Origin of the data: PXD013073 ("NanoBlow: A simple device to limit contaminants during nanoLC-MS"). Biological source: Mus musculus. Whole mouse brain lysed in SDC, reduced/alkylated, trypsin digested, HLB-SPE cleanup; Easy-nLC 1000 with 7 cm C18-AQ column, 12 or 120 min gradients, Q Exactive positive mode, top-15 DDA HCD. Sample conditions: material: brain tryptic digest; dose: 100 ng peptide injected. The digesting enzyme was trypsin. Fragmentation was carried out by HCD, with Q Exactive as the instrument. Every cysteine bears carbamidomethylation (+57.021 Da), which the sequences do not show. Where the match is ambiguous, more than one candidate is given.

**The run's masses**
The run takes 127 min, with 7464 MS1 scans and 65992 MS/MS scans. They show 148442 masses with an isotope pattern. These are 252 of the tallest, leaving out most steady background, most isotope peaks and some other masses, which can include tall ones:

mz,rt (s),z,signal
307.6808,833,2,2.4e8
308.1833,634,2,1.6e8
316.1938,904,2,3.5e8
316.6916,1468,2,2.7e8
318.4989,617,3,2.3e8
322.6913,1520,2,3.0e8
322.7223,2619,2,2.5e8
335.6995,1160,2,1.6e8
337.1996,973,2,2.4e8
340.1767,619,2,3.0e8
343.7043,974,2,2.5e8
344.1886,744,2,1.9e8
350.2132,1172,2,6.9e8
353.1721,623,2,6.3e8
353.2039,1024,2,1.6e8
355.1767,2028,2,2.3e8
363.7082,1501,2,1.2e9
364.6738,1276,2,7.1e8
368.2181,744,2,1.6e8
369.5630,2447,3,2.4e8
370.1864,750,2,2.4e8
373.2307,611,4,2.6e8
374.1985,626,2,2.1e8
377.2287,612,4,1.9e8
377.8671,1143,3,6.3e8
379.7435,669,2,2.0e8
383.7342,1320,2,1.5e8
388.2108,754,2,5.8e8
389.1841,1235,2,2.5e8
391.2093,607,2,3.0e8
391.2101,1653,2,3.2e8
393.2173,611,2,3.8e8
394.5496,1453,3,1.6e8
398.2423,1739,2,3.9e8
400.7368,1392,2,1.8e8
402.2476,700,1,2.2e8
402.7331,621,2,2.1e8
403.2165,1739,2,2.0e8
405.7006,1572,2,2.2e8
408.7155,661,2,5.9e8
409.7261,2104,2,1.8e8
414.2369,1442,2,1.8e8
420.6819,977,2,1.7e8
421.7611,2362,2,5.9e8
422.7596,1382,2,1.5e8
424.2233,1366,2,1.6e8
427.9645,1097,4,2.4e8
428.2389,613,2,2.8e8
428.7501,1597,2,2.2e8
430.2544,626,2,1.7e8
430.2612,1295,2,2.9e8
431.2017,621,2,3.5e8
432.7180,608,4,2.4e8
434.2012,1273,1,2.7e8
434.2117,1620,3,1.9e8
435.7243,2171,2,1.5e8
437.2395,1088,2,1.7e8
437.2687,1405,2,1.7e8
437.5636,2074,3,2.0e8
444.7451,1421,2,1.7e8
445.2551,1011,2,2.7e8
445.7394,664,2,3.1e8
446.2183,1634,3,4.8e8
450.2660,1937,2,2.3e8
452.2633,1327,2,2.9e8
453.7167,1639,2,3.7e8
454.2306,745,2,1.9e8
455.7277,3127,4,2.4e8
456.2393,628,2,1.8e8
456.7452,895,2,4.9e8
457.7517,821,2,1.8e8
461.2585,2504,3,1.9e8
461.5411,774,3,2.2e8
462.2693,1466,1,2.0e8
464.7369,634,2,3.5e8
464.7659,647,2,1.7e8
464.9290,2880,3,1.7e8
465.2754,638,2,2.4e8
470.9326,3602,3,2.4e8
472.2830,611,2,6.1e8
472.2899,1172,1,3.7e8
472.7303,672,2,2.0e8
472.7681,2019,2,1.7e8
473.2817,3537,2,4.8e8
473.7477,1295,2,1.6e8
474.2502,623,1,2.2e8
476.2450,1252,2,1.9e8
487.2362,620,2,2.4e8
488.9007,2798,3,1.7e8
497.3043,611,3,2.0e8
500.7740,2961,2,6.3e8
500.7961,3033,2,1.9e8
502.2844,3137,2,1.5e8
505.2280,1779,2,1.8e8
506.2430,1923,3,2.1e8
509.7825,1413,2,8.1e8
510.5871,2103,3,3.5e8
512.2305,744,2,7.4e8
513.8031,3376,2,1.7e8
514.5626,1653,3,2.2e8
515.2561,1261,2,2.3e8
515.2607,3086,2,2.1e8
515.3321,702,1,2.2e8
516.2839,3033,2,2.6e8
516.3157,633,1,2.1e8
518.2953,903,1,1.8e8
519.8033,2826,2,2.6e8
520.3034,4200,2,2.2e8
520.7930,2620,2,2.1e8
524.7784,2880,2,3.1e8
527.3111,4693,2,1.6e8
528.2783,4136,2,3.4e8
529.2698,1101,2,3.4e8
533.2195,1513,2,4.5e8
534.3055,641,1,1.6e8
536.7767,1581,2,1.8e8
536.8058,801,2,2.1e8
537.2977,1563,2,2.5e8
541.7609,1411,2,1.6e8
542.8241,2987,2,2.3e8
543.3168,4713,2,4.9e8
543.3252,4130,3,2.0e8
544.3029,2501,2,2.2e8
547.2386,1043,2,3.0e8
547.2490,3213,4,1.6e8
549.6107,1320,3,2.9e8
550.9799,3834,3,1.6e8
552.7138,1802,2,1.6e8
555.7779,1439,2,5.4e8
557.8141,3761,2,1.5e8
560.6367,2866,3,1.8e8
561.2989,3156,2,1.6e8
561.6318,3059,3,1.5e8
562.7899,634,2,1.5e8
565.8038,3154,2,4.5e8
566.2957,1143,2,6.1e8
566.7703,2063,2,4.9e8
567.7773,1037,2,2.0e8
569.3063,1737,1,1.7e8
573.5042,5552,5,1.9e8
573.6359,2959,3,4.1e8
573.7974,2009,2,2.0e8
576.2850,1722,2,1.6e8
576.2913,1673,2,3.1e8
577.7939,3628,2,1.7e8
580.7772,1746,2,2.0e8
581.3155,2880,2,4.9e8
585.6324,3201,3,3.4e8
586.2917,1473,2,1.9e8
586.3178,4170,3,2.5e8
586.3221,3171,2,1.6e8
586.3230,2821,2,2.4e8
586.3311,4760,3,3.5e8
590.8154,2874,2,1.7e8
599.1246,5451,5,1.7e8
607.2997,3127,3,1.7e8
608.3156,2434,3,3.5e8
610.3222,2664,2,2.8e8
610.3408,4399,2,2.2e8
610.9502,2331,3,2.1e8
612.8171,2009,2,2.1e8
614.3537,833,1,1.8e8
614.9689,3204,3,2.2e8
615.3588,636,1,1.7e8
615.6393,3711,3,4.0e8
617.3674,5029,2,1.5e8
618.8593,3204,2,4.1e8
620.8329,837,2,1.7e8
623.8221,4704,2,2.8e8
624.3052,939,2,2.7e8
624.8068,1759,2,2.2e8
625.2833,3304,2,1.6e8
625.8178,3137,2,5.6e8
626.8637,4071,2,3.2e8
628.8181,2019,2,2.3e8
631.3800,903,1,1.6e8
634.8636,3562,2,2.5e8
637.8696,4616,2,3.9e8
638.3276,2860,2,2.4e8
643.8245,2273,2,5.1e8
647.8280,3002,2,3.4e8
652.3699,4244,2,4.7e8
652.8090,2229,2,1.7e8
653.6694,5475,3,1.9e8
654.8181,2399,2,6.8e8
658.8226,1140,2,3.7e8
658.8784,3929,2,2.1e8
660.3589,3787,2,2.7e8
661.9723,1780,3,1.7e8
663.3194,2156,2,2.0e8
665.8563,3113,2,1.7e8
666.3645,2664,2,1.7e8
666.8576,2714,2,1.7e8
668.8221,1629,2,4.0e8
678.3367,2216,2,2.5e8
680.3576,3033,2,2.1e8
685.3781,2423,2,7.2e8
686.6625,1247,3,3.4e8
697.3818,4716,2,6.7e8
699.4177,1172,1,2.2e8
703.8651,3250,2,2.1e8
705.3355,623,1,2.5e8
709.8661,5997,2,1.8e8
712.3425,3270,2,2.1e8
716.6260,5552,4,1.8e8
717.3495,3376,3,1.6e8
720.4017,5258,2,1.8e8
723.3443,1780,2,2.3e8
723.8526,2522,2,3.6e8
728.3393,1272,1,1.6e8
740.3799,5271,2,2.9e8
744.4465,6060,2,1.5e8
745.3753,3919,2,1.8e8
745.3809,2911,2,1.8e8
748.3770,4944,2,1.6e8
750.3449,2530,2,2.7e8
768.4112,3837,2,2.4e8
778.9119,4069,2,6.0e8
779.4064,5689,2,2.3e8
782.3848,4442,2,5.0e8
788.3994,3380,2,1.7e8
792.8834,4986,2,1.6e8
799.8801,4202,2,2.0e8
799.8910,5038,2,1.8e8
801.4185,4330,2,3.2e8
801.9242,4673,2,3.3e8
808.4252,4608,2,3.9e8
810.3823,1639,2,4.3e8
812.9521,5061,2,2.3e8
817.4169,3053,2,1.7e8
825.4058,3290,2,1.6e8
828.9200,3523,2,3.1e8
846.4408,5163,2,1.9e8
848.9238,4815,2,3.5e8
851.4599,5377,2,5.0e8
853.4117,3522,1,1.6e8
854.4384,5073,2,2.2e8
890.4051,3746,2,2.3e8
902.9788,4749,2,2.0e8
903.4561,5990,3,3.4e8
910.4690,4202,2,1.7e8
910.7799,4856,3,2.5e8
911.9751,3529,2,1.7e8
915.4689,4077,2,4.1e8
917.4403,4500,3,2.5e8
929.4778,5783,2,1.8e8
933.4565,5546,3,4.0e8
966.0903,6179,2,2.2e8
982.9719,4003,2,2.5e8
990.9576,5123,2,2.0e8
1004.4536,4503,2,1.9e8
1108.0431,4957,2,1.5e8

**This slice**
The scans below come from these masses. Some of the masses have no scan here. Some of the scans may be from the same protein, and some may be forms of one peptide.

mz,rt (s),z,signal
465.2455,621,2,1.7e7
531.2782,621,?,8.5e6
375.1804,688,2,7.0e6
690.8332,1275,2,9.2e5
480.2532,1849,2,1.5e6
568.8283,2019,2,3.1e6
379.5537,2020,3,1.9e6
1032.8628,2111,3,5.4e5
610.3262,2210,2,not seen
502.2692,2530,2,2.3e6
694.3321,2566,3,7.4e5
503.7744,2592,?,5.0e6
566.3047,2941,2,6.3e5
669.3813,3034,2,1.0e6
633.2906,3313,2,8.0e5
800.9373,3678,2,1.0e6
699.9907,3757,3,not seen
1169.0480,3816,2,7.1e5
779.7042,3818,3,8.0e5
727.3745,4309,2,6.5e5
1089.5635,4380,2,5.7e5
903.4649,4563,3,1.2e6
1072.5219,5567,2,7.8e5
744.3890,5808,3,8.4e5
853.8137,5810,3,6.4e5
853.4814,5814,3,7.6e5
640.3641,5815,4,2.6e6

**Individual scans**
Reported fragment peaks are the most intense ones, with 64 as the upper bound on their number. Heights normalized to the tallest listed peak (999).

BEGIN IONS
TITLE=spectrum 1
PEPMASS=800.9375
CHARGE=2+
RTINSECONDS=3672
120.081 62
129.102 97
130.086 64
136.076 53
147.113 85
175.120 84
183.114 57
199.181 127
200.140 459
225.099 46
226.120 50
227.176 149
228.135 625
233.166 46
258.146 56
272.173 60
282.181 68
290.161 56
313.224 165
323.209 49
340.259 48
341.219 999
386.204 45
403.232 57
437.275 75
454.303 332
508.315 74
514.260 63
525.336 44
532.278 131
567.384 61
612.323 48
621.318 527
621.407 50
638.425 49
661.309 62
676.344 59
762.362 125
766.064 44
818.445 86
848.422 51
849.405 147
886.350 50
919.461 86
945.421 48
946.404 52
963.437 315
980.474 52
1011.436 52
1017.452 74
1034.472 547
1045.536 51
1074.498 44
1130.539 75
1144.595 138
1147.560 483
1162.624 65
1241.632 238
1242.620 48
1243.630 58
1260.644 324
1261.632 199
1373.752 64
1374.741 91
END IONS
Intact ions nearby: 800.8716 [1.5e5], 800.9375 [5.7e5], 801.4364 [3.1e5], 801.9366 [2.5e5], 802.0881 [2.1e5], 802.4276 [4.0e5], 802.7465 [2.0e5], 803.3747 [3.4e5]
Candidates:
* NLLLLANSTEEQQK 0.99
Protein: Rho-associated protein kinase 2 (Rock2, P70336)
Peak identities: y1-H2O 129.10, y1-NH3 130.09, y1 147.11, int(LL-CO) 199.18, a2 200.14, int(LL) 227.18, b2 228.14, y2-NH3 258.15, a3 313.22, b3-H2O 323.21, int(LLL) 340.26, b3 341.22, y3-NH3 386.20, y3 403.23, b4-NH3 437.28, b4 454.30, y4-H2O 514.26, y4 532.28, b5 567.38, b6 638.43, y5 661.31, y6 762.36, y7 849.41, y8-H2O 945.42, y8-NH3 946.40, y8 963.44, y9-NH3 1017.45, y9 1034.47, y10-NH3 1130.54, y10 1147.56, y11-H2O 1242.62, y11-NH3 1243.63, y11 1260.64

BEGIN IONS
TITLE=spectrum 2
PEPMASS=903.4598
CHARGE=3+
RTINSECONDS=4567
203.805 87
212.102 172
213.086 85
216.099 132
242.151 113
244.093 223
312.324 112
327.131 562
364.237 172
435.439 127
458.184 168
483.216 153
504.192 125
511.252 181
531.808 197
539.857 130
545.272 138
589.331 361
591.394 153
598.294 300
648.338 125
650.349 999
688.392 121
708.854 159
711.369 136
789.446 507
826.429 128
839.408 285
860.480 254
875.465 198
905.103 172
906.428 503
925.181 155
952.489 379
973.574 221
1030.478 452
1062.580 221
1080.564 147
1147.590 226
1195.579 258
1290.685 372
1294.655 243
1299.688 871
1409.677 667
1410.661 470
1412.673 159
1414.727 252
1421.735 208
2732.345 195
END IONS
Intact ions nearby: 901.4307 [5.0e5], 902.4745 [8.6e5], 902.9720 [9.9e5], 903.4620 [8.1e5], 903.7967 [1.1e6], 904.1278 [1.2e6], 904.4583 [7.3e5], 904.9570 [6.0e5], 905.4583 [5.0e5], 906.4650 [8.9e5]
Candidates:
* LLHMESQLQDVDPGGDLATVNSQLK 0.99
Protein: Spectrin beta chain (Sptbn4, E9PX29)
Peak identities: int(PGG) 212.10, int(DP) 213.09, int(SQ) 216.10, int(QL) 242.15, int(QD) 244.09, int(DPGG) 327.13, b3 364.24, int(PGGDLA) 511.25, y5 589.33, b10 2+ 598.29, y13 2+ 650.35, y6 688.39, y7 789.45, b7 839.41, y8 860.48, b8 952.49, y9 973.57, b9 1080.56, b10 1195.58, b11 1294.66, y13 1299.69, b12 1409.68, y14 1414.73

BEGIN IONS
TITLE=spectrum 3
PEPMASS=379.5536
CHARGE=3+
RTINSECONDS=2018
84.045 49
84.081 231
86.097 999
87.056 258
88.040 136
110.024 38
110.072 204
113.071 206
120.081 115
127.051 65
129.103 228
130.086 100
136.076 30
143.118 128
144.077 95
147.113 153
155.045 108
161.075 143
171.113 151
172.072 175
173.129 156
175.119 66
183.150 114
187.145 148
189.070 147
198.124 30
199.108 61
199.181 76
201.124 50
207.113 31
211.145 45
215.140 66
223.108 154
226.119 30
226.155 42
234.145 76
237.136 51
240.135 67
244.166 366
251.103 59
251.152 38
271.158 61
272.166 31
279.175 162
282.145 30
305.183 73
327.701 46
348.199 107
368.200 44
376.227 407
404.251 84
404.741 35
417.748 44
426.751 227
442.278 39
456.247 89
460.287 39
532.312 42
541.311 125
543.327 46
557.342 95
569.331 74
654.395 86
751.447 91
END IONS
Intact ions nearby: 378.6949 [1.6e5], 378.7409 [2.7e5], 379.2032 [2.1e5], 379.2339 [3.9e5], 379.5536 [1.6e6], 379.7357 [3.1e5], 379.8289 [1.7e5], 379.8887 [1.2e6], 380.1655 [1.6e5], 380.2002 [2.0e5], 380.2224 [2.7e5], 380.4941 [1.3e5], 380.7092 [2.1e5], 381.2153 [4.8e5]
Candidates:
* NGITPLHVASK 0.99
Protein: Ankyrin-2 (Ank2, Q8C8R3)
Peak identities: K-NH3 immonium 84.08, L/I immonium 86.10, a1 87.06, H immonium 110.07, y1-H2O 129.10, y1-NH3 130.09, int(GI-CO) 143.12, a2 144.08, y1 147.11, b2-NH3 155.05, int(GI) 171.11, b2 172.07, int(PL-CO) 183.15, int(IT-CO) 187.15, int(TP) 199.11, int(PL) 211.15, int(IT) 215.14, y2 234.15, int(HV) 237.14, int(LH) 251.15, y5 2+ 271.16, y3 305.18, y6 2+ 327.70, y7 2+ 376.23, y4 404.25, y8-H2O 2+ 417.75, y8 2+ 426.75, y5 541.31, y6 654.40, y7 751.45

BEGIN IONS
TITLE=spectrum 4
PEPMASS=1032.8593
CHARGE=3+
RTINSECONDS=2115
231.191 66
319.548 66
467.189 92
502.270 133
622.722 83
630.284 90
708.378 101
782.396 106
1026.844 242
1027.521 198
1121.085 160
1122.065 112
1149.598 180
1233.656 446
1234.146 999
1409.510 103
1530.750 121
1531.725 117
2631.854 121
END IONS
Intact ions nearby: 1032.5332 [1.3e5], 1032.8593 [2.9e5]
Candidates: no reliable match

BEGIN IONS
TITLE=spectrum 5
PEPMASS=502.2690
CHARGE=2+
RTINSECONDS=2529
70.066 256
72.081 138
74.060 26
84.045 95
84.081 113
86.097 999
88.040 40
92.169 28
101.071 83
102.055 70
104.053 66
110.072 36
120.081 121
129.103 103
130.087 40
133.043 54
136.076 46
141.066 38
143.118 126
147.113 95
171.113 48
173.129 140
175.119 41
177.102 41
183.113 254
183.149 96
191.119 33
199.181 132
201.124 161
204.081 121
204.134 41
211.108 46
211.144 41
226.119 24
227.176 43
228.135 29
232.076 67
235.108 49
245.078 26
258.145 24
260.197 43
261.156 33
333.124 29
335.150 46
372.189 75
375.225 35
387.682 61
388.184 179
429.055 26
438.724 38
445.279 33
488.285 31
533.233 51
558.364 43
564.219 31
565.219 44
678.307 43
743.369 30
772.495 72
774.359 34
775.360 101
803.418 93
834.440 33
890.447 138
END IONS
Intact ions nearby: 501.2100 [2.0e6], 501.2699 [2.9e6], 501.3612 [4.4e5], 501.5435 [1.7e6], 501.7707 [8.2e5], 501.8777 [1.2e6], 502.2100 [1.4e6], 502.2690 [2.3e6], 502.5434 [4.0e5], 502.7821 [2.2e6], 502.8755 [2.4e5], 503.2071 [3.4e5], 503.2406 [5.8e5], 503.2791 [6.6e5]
Candidates:
* ISGLEEDLK 0.99
Protein: Rho-associated protein kinase 2 (Rock2, P70336)
Peak identities: E-H2O immonium 84.05, K-NH3 immonium 84.08, L/I immonium 86.10, D immonium 88.04, E immonium 102.06, y1-H2O 129.10, y1-NH3 130.09, y1 147.11, a2 173.13, b2-H2O 183.11, b2 201.12, b3 258.15, y2 260.20, y3 375.23, y7 803.42, y8 890.45

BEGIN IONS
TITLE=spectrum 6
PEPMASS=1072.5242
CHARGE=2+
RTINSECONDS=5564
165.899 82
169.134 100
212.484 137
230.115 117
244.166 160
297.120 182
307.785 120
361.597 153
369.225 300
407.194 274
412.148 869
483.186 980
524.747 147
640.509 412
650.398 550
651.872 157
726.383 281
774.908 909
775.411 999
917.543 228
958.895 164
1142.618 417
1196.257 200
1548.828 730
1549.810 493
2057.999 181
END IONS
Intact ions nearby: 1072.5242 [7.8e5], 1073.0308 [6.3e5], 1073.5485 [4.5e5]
Candidates:
* (pyro)-QGQDAIPPPDPGEQIFNLPK 0.90
Protein: Microtubule-associated protein RP/EB family member 2 (Mapre2, Q8R001)
Peak identities: y2 244.17, b3 297.12, int(PPPD) 407.19, b4 412.15, b5 483.19, y13 2+ 726.38, y14 2+ 774.91, y14 2+ M+1 775.41, y10 1142.62, y14 1548.83

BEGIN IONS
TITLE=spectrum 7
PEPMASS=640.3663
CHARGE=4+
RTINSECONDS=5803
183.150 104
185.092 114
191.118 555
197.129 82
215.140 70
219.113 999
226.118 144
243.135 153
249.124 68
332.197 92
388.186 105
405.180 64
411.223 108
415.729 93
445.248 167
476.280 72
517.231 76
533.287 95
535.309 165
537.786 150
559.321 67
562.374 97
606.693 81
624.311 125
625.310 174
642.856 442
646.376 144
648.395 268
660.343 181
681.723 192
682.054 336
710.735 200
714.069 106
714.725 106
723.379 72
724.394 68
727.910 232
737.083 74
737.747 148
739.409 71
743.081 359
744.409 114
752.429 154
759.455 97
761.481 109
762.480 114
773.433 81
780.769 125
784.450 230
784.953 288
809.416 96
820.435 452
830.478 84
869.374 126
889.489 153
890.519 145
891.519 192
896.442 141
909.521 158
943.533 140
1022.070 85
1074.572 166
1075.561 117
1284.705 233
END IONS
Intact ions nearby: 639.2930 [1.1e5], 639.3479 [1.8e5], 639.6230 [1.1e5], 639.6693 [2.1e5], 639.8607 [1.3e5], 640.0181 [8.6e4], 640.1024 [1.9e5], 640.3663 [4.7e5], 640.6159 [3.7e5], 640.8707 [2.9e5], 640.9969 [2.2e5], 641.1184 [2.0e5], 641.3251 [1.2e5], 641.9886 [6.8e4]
Candidates:
* FALPSPQHILGLPIGQHIYLSTR 0.99
Protein: NADH-cytochrome b5 reductase 3 (Cyb5r3, Q9DCN2)
Peak identities: int(PS) 185.09, a2 191.12, b2 219.11, int(PQ) 226.12, b3 332.20, y7 2+ 445.25, y4 476.28, int(PIGQH) 533.29, y9 2+ 537.79, y16 3+ 606.69, y11 2+ 642.86, int(PSPQHI) 660.34, y18 3+ 681.72, y18 3+ M+1 682.05, y19 3+ 710.74, b7-H2O 723.38, y13 2+ 727.91, y20 3+ 743.08, y6 752.43, y21 3+ 780.77, y14 2+ 784.45, y14 2+ M+1 784.95, y7 889.49, y16 2+ 909.52, y18 2+ 1022.07, y9 1074.57, y11 1284.71

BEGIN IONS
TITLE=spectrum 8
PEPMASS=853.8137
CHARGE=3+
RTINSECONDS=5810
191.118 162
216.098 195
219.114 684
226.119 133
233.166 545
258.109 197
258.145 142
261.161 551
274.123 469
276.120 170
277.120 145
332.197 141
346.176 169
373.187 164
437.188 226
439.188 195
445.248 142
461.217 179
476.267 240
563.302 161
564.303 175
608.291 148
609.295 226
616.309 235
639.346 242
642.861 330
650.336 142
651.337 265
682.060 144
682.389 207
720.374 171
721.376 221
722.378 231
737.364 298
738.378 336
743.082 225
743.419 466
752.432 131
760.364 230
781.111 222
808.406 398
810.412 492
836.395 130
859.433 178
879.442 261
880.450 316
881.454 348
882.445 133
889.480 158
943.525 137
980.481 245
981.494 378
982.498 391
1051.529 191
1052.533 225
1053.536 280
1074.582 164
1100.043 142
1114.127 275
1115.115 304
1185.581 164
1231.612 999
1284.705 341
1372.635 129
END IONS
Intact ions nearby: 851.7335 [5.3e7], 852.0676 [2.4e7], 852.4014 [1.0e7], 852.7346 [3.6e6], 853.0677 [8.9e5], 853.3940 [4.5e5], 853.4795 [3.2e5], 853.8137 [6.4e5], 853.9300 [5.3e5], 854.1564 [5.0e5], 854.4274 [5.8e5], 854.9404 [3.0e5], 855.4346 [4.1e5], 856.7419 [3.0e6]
Candidates:
* FALPSPQHILGLPIGQHIYLSTR picked at isotope +1 0.75
* FALPSPQ(deam)HILGLPIGQHIYLSTR 0.15
Either deamidation, or the instrument picked a heavier isotope.
Protein: NADH-cytochrome b5 reductase 3 (Cyb5r3, Q9DCN2)
Peak identities for the first candidate: a2 191.12, b2 219.11, b3 332.20, y3-NH3 346.18, y7 2+ 445.25, y5 639.35, y11 2+ 642.86, y20 3+ 743.08, y20 3+ M+1 743.42, y6 752.43, y7 889.48, y9 1074.58, y20 2+ 1114.13, y11 1284.71

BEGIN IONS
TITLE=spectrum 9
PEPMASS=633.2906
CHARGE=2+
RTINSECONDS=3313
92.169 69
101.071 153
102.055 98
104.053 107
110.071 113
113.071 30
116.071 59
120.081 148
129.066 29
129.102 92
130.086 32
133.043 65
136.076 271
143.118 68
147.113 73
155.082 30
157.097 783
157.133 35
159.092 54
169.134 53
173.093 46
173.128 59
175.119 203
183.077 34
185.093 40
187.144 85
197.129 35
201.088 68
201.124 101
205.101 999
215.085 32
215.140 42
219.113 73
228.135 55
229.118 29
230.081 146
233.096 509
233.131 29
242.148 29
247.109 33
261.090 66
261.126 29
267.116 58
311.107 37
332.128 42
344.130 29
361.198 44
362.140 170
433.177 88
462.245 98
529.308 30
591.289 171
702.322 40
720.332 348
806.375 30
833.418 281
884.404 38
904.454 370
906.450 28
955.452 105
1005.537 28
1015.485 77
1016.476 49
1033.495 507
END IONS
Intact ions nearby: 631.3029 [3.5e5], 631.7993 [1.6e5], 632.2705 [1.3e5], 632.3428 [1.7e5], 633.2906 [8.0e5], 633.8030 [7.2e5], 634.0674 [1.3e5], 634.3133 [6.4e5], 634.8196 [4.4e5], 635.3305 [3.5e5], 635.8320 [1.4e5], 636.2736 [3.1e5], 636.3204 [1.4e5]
Candidates:
* TMEAQ(deam)AVGDASGK 0.55
Protein: Breast carcinoma-amplified sequence 1 homolog (Bcas1, Q80YN3), if the peptide is right
Peak identities: E immonium 102.06, M immonium 104.05, y1-H2O 129.10, y1-NH3 130.09, y1 147.11, a2 205.10, b2-H2O 215.09, int(AVG) 228.14, b2 233.10, int(MEA) 332.13, b3-H2O 344.13, b3 362.14, b4 433.18, y10 904.45, y11-H2O 1015.49, y11 1033.50

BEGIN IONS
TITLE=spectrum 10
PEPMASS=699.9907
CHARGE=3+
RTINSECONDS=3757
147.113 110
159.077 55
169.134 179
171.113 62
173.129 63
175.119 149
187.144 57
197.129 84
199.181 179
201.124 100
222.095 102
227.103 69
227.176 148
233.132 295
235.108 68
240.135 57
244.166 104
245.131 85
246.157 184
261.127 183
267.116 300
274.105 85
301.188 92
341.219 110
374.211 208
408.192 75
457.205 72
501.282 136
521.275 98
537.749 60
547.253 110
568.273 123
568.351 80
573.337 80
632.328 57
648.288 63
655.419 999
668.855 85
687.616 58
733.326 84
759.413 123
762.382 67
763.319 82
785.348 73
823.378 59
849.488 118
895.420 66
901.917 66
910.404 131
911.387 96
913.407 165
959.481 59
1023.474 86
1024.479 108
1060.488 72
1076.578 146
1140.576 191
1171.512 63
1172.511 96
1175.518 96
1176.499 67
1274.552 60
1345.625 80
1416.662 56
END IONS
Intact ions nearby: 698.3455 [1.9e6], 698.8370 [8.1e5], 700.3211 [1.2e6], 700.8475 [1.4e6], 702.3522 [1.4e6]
Candidates:
* MYSADLAAVDFQHASEDAR picked at isotope +1 0.99
Protein: Leukocyte elastase inhibitor B (Serpinb1b, Q8VHP7)
Peak identities: y1 175.12, y2 246.16, a2 267.12, y8 2+ 457.21, y6 648.29, y7 785.35, b8 823.38, y17 2+ 901.92, y8 913.41, y9 1060.49, y10 1175.52, y11 1274.55, y12 1345.63, y13 1416.66

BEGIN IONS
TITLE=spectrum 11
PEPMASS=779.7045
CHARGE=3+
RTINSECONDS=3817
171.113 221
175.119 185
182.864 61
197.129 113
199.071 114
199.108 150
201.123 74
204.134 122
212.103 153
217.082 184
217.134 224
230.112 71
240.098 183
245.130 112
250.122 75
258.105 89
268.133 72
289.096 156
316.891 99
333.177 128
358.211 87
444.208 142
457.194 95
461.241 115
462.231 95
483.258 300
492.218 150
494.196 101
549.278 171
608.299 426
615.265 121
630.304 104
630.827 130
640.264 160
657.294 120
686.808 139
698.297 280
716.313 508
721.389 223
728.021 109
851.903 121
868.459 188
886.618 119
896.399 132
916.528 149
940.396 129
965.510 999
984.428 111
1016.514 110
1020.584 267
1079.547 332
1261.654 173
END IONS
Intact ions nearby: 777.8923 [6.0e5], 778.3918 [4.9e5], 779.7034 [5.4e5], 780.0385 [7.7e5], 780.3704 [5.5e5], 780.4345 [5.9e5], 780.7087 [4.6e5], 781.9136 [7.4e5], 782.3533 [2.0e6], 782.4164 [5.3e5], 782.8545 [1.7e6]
Candidates:
* TPTEEGTPTSEQNPFLFQEGK 0.99
Protein: Ankyrin-2 (Ank2, Q8C8R3)
Peak identities: a2 171.11, int(SE-H2O) 199.07, b2 199.11, y2 204.13, int(NP) 212.10, int(SE) 217.08, int(PF-CO) 217.13, int(PF) 245.13, y3 333.18, int(PFL) 358.21, y4-NH3 444.21, int(PTEE) 457.19, y4 461.24, y8 2+ 483.26, y5 608.30, b6 615.27, b7-H2O 698.30, b7 716.31, y6 721.39, y7 868.46, b9-H2O 896.40, y8 965.51, y9 1079.55

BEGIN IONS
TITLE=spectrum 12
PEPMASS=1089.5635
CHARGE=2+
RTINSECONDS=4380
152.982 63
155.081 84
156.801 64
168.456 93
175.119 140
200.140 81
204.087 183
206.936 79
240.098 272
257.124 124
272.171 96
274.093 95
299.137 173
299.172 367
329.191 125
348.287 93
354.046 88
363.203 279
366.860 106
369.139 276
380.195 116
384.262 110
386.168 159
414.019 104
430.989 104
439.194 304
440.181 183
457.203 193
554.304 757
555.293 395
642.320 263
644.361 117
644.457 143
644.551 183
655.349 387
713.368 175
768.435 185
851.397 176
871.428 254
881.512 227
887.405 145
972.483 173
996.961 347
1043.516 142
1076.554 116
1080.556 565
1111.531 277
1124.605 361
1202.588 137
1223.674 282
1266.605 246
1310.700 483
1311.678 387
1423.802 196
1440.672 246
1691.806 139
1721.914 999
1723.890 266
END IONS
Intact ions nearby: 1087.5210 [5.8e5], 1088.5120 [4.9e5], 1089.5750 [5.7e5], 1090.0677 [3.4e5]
Candidates:
* QQEAPSNLSVNELLTPQGPR 0.99
Protein: a variant or close relative of Serine/threonine-protein kinase A-Raf (Araf, P04627)
Peak identities: int(GP) 155.08, y1 175.12, b2-NH3 240.10, b2 257.12, y2 272.17, int(PSN) 299.14, y3 329.19, b3-NH3 369.14, int(PQGP) 380.20, b3 386.17, b4-H2O 439.19, b4-NH3 440.18, b4 457.20, y5 554.30, y6 655.35, y7 768.44, y8 881.51, precursor-H2O 2+ 1080.56, y10 1124.61, y11 1223.67, y12 1310.70, y16 1721.91

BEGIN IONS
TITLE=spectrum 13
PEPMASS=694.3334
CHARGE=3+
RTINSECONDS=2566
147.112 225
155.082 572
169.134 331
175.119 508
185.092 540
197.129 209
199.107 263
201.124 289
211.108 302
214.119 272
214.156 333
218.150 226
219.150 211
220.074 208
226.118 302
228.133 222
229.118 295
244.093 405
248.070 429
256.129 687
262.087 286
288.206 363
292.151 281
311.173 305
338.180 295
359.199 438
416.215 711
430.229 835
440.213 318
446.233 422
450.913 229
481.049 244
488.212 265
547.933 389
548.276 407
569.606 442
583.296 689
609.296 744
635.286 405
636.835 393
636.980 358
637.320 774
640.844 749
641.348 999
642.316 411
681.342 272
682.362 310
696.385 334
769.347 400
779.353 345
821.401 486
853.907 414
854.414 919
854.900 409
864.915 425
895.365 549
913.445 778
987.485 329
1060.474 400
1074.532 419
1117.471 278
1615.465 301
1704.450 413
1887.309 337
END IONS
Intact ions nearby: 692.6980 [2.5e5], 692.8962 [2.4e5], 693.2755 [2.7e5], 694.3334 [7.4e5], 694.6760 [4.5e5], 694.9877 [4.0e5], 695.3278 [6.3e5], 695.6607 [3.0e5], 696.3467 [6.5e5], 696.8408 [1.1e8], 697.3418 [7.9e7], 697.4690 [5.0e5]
Candidates:
* GPTPSPVNEQSSAFVHSSPR 0.90
Protein: Junctional cadherin 5-associated protein (Jcad, Q5DTX6)
Peak identities: b2 155.08, y1 175.12, a3 228.13, b3 256.13, y5 2+ 292.15, int(PVN) 311.17, y3 359.20, b5 440.21, y4 446.23, y5 583.30, y17 3+ 609.30, y6 682.36, y15 2+ 821.40, y16 2+ 864.92, y17 2+ 913.45, y9 987.49, y10 1074.53

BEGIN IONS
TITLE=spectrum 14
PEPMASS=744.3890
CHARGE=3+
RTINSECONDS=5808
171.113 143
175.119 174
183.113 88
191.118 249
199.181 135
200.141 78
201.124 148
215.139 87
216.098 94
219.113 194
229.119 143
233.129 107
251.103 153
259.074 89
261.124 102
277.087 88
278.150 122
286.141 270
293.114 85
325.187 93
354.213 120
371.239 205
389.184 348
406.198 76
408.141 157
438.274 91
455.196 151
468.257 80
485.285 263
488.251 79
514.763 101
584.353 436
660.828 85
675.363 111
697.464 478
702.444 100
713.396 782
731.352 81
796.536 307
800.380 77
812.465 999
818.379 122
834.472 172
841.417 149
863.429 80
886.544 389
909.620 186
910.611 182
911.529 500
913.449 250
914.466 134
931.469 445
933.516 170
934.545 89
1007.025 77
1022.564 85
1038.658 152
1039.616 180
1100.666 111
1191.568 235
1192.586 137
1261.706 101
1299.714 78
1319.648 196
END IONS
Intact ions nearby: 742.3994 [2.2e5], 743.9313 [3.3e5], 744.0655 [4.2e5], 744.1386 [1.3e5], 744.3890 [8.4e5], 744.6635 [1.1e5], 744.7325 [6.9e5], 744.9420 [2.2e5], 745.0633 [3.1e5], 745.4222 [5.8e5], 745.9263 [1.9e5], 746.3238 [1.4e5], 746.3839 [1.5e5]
Candidates:
* AFLDFHSLPYQVVEVNPVR picked at isotope +1 0.80
* AFLDFHSLPYQ(deam)VVEVNPVR 0.10
Either deamidation, or the instrument picked a heavier isotope.
Protein: Prostaglandin E synthase 2 (Ptges2, Q8BWM0)
Peak identities for the first candidate: y1 175.12, int(SL-H2O) 183.11, a2 191.12, int(SL) 201.12, b2 219.11, int(LD) 229.12, int(PY-CO) 233.13, int(PY) 261.12, y3-NH3 354.21, y3 371.24, int(PYQ) 389.18, y4-NH3 468.26, y4 485.29, int(PYQV) 488.25, b9 2+ 514.76, y5 584.35, y6 713.40, b6 731.35, b7-H2O 800.38, y7 812.47, b7 818.38, y8 911.53, b8 931.47, y9-NH3 1022.56, y11 1299.71, b11 1319.65

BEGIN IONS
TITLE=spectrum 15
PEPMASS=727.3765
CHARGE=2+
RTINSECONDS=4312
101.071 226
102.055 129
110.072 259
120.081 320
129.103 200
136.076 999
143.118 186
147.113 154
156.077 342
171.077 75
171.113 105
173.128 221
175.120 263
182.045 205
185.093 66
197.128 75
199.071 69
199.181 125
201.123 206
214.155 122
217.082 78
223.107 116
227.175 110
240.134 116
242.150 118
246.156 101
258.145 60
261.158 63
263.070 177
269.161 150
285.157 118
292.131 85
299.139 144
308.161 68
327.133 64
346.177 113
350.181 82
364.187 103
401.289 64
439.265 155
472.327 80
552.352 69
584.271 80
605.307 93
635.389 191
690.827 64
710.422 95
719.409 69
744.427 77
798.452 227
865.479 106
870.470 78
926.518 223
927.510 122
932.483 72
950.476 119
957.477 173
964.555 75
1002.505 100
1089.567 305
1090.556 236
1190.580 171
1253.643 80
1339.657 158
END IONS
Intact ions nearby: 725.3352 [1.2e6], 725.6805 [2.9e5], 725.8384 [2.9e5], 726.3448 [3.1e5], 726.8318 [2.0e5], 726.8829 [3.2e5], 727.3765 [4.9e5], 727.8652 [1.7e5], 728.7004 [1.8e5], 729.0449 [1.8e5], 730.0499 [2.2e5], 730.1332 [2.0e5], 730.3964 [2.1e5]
Candidates:
* ISYYQ(deam)YYLIAR 0.60
* ISYYQYYLIAR picked at isotope +1 0.40
Either deamidation, or the instrument picked a heavier isotope.
Protein: Long-chain-fatty-acid--CoA ligase ACSBG1 (Acsbg1, Q99PU5)
Peak identities for the first candidate: Y immonium 136.08, a2 173.13, y1 175.12, b2 201.12, y2 246.16, b3-H2O 346.18, b3 364.19, y4 472.33, y5 635.39, y6 798.45, y7 927.51, y8 1090.56, b9-H2O 1190.58

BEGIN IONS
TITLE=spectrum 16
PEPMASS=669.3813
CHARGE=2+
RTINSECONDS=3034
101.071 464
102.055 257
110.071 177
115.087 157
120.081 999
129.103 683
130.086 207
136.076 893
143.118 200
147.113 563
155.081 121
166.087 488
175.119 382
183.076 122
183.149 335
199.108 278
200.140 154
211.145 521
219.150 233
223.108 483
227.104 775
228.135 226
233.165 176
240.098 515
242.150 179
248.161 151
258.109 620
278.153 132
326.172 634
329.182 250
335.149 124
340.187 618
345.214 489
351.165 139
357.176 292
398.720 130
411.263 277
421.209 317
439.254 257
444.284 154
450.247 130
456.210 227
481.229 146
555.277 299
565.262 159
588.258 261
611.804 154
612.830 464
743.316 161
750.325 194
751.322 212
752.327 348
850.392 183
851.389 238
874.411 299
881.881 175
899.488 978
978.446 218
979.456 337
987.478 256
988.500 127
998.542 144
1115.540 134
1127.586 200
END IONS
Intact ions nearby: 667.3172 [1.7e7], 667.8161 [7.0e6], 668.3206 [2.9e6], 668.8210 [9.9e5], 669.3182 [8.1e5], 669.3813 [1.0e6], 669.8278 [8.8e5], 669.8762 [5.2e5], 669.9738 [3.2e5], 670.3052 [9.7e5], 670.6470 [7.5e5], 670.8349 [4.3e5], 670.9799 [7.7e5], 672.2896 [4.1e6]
Candidates:
* LPEVPTQEVPTK 0.90
Protein: Centrosomal protein of 170 kDa protein B (Cep170b, Q80U49)
Peak identities: Q immonium 101.07, E immonium 102.06, y1-H2O 129.10, y1-NH3 130.09, y1 147.11, a2 183.15, b2 211.15, y2 248.16, int(PEV) 326.17, b3 340.19, y3 345.21, int(QEV) 357.18, a4 411.26, b4 439.25, y4 444.28, y8 2+ 450.25, int(PTQE) 456.21, int(PTQEV) 555.28, y11 2+ 612.83, y8 899.49, y9 998.54, y10 1127.59

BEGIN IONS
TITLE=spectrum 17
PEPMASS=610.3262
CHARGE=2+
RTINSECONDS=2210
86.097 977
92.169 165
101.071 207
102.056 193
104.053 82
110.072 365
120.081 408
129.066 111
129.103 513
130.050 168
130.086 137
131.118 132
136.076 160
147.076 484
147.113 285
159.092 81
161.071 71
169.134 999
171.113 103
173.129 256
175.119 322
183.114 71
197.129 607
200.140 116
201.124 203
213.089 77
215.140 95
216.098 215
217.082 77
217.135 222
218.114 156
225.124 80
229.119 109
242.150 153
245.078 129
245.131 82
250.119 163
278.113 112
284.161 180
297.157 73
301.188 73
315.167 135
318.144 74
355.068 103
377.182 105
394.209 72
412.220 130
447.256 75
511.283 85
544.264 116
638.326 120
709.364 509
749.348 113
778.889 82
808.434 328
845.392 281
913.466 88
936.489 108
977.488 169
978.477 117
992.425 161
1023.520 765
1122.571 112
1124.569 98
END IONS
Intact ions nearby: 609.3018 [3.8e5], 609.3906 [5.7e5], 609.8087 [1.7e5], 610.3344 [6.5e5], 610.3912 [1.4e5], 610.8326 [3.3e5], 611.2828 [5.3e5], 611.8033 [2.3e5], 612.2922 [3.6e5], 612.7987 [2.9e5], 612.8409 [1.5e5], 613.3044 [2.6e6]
Candidates:
* PVSQVASAGTFR 0.99
Protein: Isoform 2 of Synaptoporin (Synpr, Q8BGN8-2)
Peak identities: Q immonium 101.07, F immonium 120.08, a2 169.13, y1 175.12, b2 197.13, int(SAG) 216.10, b3 284.16, int(VSQ-H2O) 297.16, int(VSQ) 315.17, int(AGTF) 377.18, b4-H2O 394.21, b4 412.22, b5 511.28, y6 638.33, y7 709.36, y8 808.43, y9 936.49, y10 1023.52

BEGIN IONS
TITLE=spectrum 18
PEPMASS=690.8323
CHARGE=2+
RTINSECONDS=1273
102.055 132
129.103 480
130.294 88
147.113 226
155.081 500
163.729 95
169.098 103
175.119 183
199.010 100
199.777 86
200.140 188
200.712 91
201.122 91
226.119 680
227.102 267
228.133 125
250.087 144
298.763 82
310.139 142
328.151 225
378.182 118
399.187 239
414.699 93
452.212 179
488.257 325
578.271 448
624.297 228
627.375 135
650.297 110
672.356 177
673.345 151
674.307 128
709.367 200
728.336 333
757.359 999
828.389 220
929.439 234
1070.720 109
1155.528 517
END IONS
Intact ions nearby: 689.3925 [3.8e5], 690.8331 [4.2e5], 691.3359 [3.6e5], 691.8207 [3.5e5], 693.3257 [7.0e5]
Candidates:
* PGAPETAPGDGAGAGR 0.90
Protein: a variant or close relative of Rho-associated protein kinase 2 (Rock2, P70336)
Peak identities: E immonium 102.06, b2 155.08, int(AP) 169.10, y1 175.12, b3 226.12, int(PE) 227.10, int(PET-H2O) 310.14, int(PET) 328.15, int(APET) 399.19, y10 2+ 414.70, b5 452.21, y6 488.26, y13 2+ 578.27, b7 624.30, y9 757.36, y10 828.39, y11 929.44, y13 1155.53

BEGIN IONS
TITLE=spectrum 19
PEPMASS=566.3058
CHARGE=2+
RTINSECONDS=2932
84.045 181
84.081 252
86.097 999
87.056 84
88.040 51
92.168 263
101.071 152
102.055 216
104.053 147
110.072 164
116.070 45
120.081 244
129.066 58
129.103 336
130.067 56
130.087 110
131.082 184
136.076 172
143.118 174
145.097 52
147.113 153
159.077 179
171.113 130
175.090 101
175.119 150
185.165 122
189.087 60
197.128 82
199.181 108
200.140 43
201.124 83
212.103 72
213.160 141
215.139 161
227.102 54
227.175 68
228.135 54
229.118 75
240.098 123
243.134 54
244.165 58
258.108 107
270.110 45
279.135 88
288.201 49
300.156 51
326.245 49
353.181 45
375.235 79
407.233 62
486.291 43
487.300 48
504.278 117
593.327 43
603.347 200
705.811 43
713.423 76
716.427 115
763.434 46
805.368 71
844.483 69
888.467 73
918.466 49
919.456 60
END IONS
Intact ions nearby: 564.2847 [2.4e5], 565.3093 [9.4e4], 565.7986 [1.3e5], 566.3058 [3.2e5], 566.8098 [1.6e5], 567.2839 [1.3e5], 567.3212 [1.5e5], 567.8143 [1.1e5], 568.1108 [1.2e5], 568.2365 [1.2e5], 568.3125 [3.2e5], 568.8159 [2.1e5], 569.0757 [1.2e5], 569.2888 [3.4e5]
Candidates:
* SAEQIVESIR 0.99
Protein: Protein SCO2 homolog, mitochondrial (Sco2, Q8VCL2)
Peak identities: E-H2O immonium 84.05, L/I immonium 86.10, Q immonium 101.07, E immonium 102.06, a2 131.08, b2 159.08, y1 175.12, b3-H2O 270.11, y2 288.20, y3 375.24, y4 504.28, y5 603.35, y6 716.43, y7 844.48

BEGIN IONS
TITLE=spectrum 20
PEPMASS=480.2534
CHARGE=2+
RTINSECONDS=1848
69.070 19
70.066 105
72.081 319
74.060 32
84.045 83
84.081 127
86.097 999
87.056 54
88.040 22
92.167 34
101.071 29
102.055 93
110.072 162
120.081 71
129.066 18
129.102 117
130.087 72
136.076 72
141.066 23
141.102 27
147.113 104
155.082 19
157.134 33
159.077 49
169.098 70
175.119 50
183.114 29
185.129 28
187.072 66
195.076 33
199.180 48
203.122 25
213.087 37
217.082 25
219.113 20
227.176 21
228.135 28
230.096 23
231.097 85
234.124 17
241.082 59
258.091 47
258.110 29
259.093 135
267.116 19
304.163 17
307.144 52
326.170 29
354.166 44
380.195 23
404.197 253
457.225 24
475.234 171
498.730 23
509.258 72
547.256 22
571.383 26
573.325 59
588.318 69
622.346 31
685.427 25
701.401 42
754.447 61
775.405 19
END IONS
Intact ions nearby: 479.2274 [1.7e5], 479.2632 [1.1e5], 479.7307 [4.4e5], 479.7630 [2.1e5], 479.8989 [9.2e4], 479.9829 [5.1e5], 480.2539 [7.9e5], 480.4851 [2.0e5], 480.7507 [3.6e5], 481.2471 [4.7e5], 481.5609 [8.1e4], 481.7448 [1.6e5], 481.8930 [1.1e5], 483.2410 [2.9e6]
Candidates:
* EEIIAPCK 0.99
Protein: Rho-associated protein kinase 2 (Rock2, P70336)
Peak identities: P immonium 70.07, E-H2O immonium 84.05, K-NH3 immonium 84.08, L/I immonium 86.10, a1 102.06, y1-H2O 129.10, y1-NH3 130.09, int(AP-CO) 141.10, y1 147.11, int(IA-CO) 157.13, int(AP) 169.10, int(IA) 185.13, int(II-CO) 199.18, int(II) 227.18, int(PC-CO) 230.10, a2 231.10, b2-H2O 241.08, int(PC) 258.09, b2 259.09, y2 307.14, b3-H2O 354.17, y3 404.20, y4-H2O 457.23, y4 475.23, y5 588.32, y6 701.40

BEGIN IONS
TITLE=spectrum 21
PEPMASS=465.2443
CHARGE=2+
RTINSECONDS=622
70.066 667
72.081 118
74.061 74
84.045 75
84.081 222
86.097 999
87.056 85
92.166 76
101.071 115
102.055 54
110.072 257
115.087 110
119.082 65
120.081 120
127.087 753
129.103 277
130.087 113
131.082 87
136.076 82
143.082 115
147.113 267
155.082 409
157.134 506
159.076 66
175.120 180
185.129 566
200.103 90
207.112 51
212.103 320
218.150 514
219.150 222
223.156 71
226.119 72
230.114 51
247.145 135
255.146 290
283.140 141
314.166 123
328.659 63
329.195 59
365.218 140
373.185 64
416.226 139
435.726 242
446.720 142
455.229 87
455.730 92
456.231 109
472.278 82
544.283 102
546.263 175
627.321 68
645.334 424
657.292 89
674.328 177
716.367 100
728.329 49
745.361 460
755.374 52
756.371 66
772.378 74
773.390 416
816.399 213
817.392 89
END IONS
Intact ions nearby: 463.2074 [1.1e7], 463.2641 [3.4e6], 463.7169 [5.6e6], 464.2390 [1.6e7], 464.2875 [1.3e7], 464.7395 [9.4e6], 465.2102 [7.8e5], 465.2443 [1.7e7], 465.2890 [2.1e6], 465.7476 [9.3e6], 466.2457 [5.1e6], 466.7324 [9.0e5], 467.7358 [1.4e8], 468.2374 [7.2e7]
Candidates:
* LAAQNQER 0.99
Protein: Isoform 2 of cAMP-regulated phosphoprotein 21 (Arpp21, Q9DCB4-2) (or a close relative)
Peak identities: E-H2O immonium 84.05, L/I immonium 86.10, N immonium 87.06, Q immonium 101.07, E immonium 102.06, a2 157.13, y1 175.12, b2 185.13, y5-H2O 2+ 328.66, y6 2+ 373.19, y4 546.26, y5-NH3 657.29, y5 674.33, y6-NH3 728.33, y6 745.36, b7 755.37, y7 816.40

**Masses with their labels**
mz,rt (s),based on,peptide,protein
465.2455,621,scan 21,LAAQNQER,Arpp21 (or a close relative)
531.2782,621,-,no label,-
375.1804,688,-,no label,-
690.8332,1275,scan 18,PGAPETAPGDGAGAGR,a variant or close relative of Rock2
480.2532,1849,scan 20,EEIIAPCK,Rock2
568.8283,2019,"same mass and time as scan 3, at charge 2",NGITPLHVASK,Ank2
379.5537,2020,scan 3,NGITPLHVASK,Ank2
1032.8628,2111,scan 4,no label,-
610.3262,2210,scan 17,PVSQVASAGTFR,Synpr
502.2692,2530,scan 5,ISGLEEDLK,Rock2
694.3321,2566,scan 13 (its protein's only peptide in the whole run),GPTPSPVNEQSSAFVHSSPR,Jcad (rests on one peptide)
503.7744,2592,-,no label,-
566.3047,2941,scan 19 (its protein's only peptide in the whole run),SAEQIVESIR,Sco2 (rests on one peptide)
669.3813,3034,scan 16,LPEVPTQEVPTK,Cep170b
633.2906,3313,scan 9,TMEAQ(deam)AVGDASGK (uncertain),"Bcas1, if the peptide is right"
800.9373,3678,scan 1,NLLLLANSTEEQQK,Rock2
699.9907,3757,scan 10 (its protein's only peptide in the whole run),MYSADLAAVDFQHASEDAR picked at isotope +1,Serpinb1b (rests on one peptide)
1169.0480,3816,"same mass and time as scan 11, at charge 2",TPTEEGTPTSEQNPFLFQEGK,Ank2
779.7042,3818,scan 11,TPTEEGTPTSEQNPFLFQEGK,Ank2
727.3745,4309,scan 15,ISYYQ(deam)YYLIAR (uncertain),Acsbg1
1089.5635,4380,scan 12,QQEAPSNLSVNELLTPQGPR,a variant or close relative of Araf
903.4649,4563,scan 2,LLHMESQLQDVDPGGDLATVNSQLK,Sptbn4
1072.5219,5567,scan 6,(pyro)-QGQDAIPPPDPGEQIFNLPK,Mapre2
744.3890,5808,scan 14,AFLDFHSLPYQVVEVNPVR picked at isotope +1 (uncertain),Ptges2
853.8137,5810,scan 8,FALPSPQHILGLPIGQHIYLSTR picked at isotope +1 (uncertain),Cyb5r3
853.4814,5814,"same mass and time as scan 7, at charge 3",FALPSPQHILGLPIGQHIYLSTR,Cyb5r3
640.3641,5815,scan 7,FALPSPQHILGLPIGQHIYLSTR,Cyb5r3

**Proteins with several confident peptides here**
- Scans 1, 5, 18 and 20: 4 peptides of Rho-associated protein kinase 2 (Rock2, P70336) or of its close relatives.
- Scans 3 and 11: 2 peptides of Ankyrin-2 (Ank2, Q8C8R3). These scans cover residues 265-275 and 3044-3064 of its 3898 residues.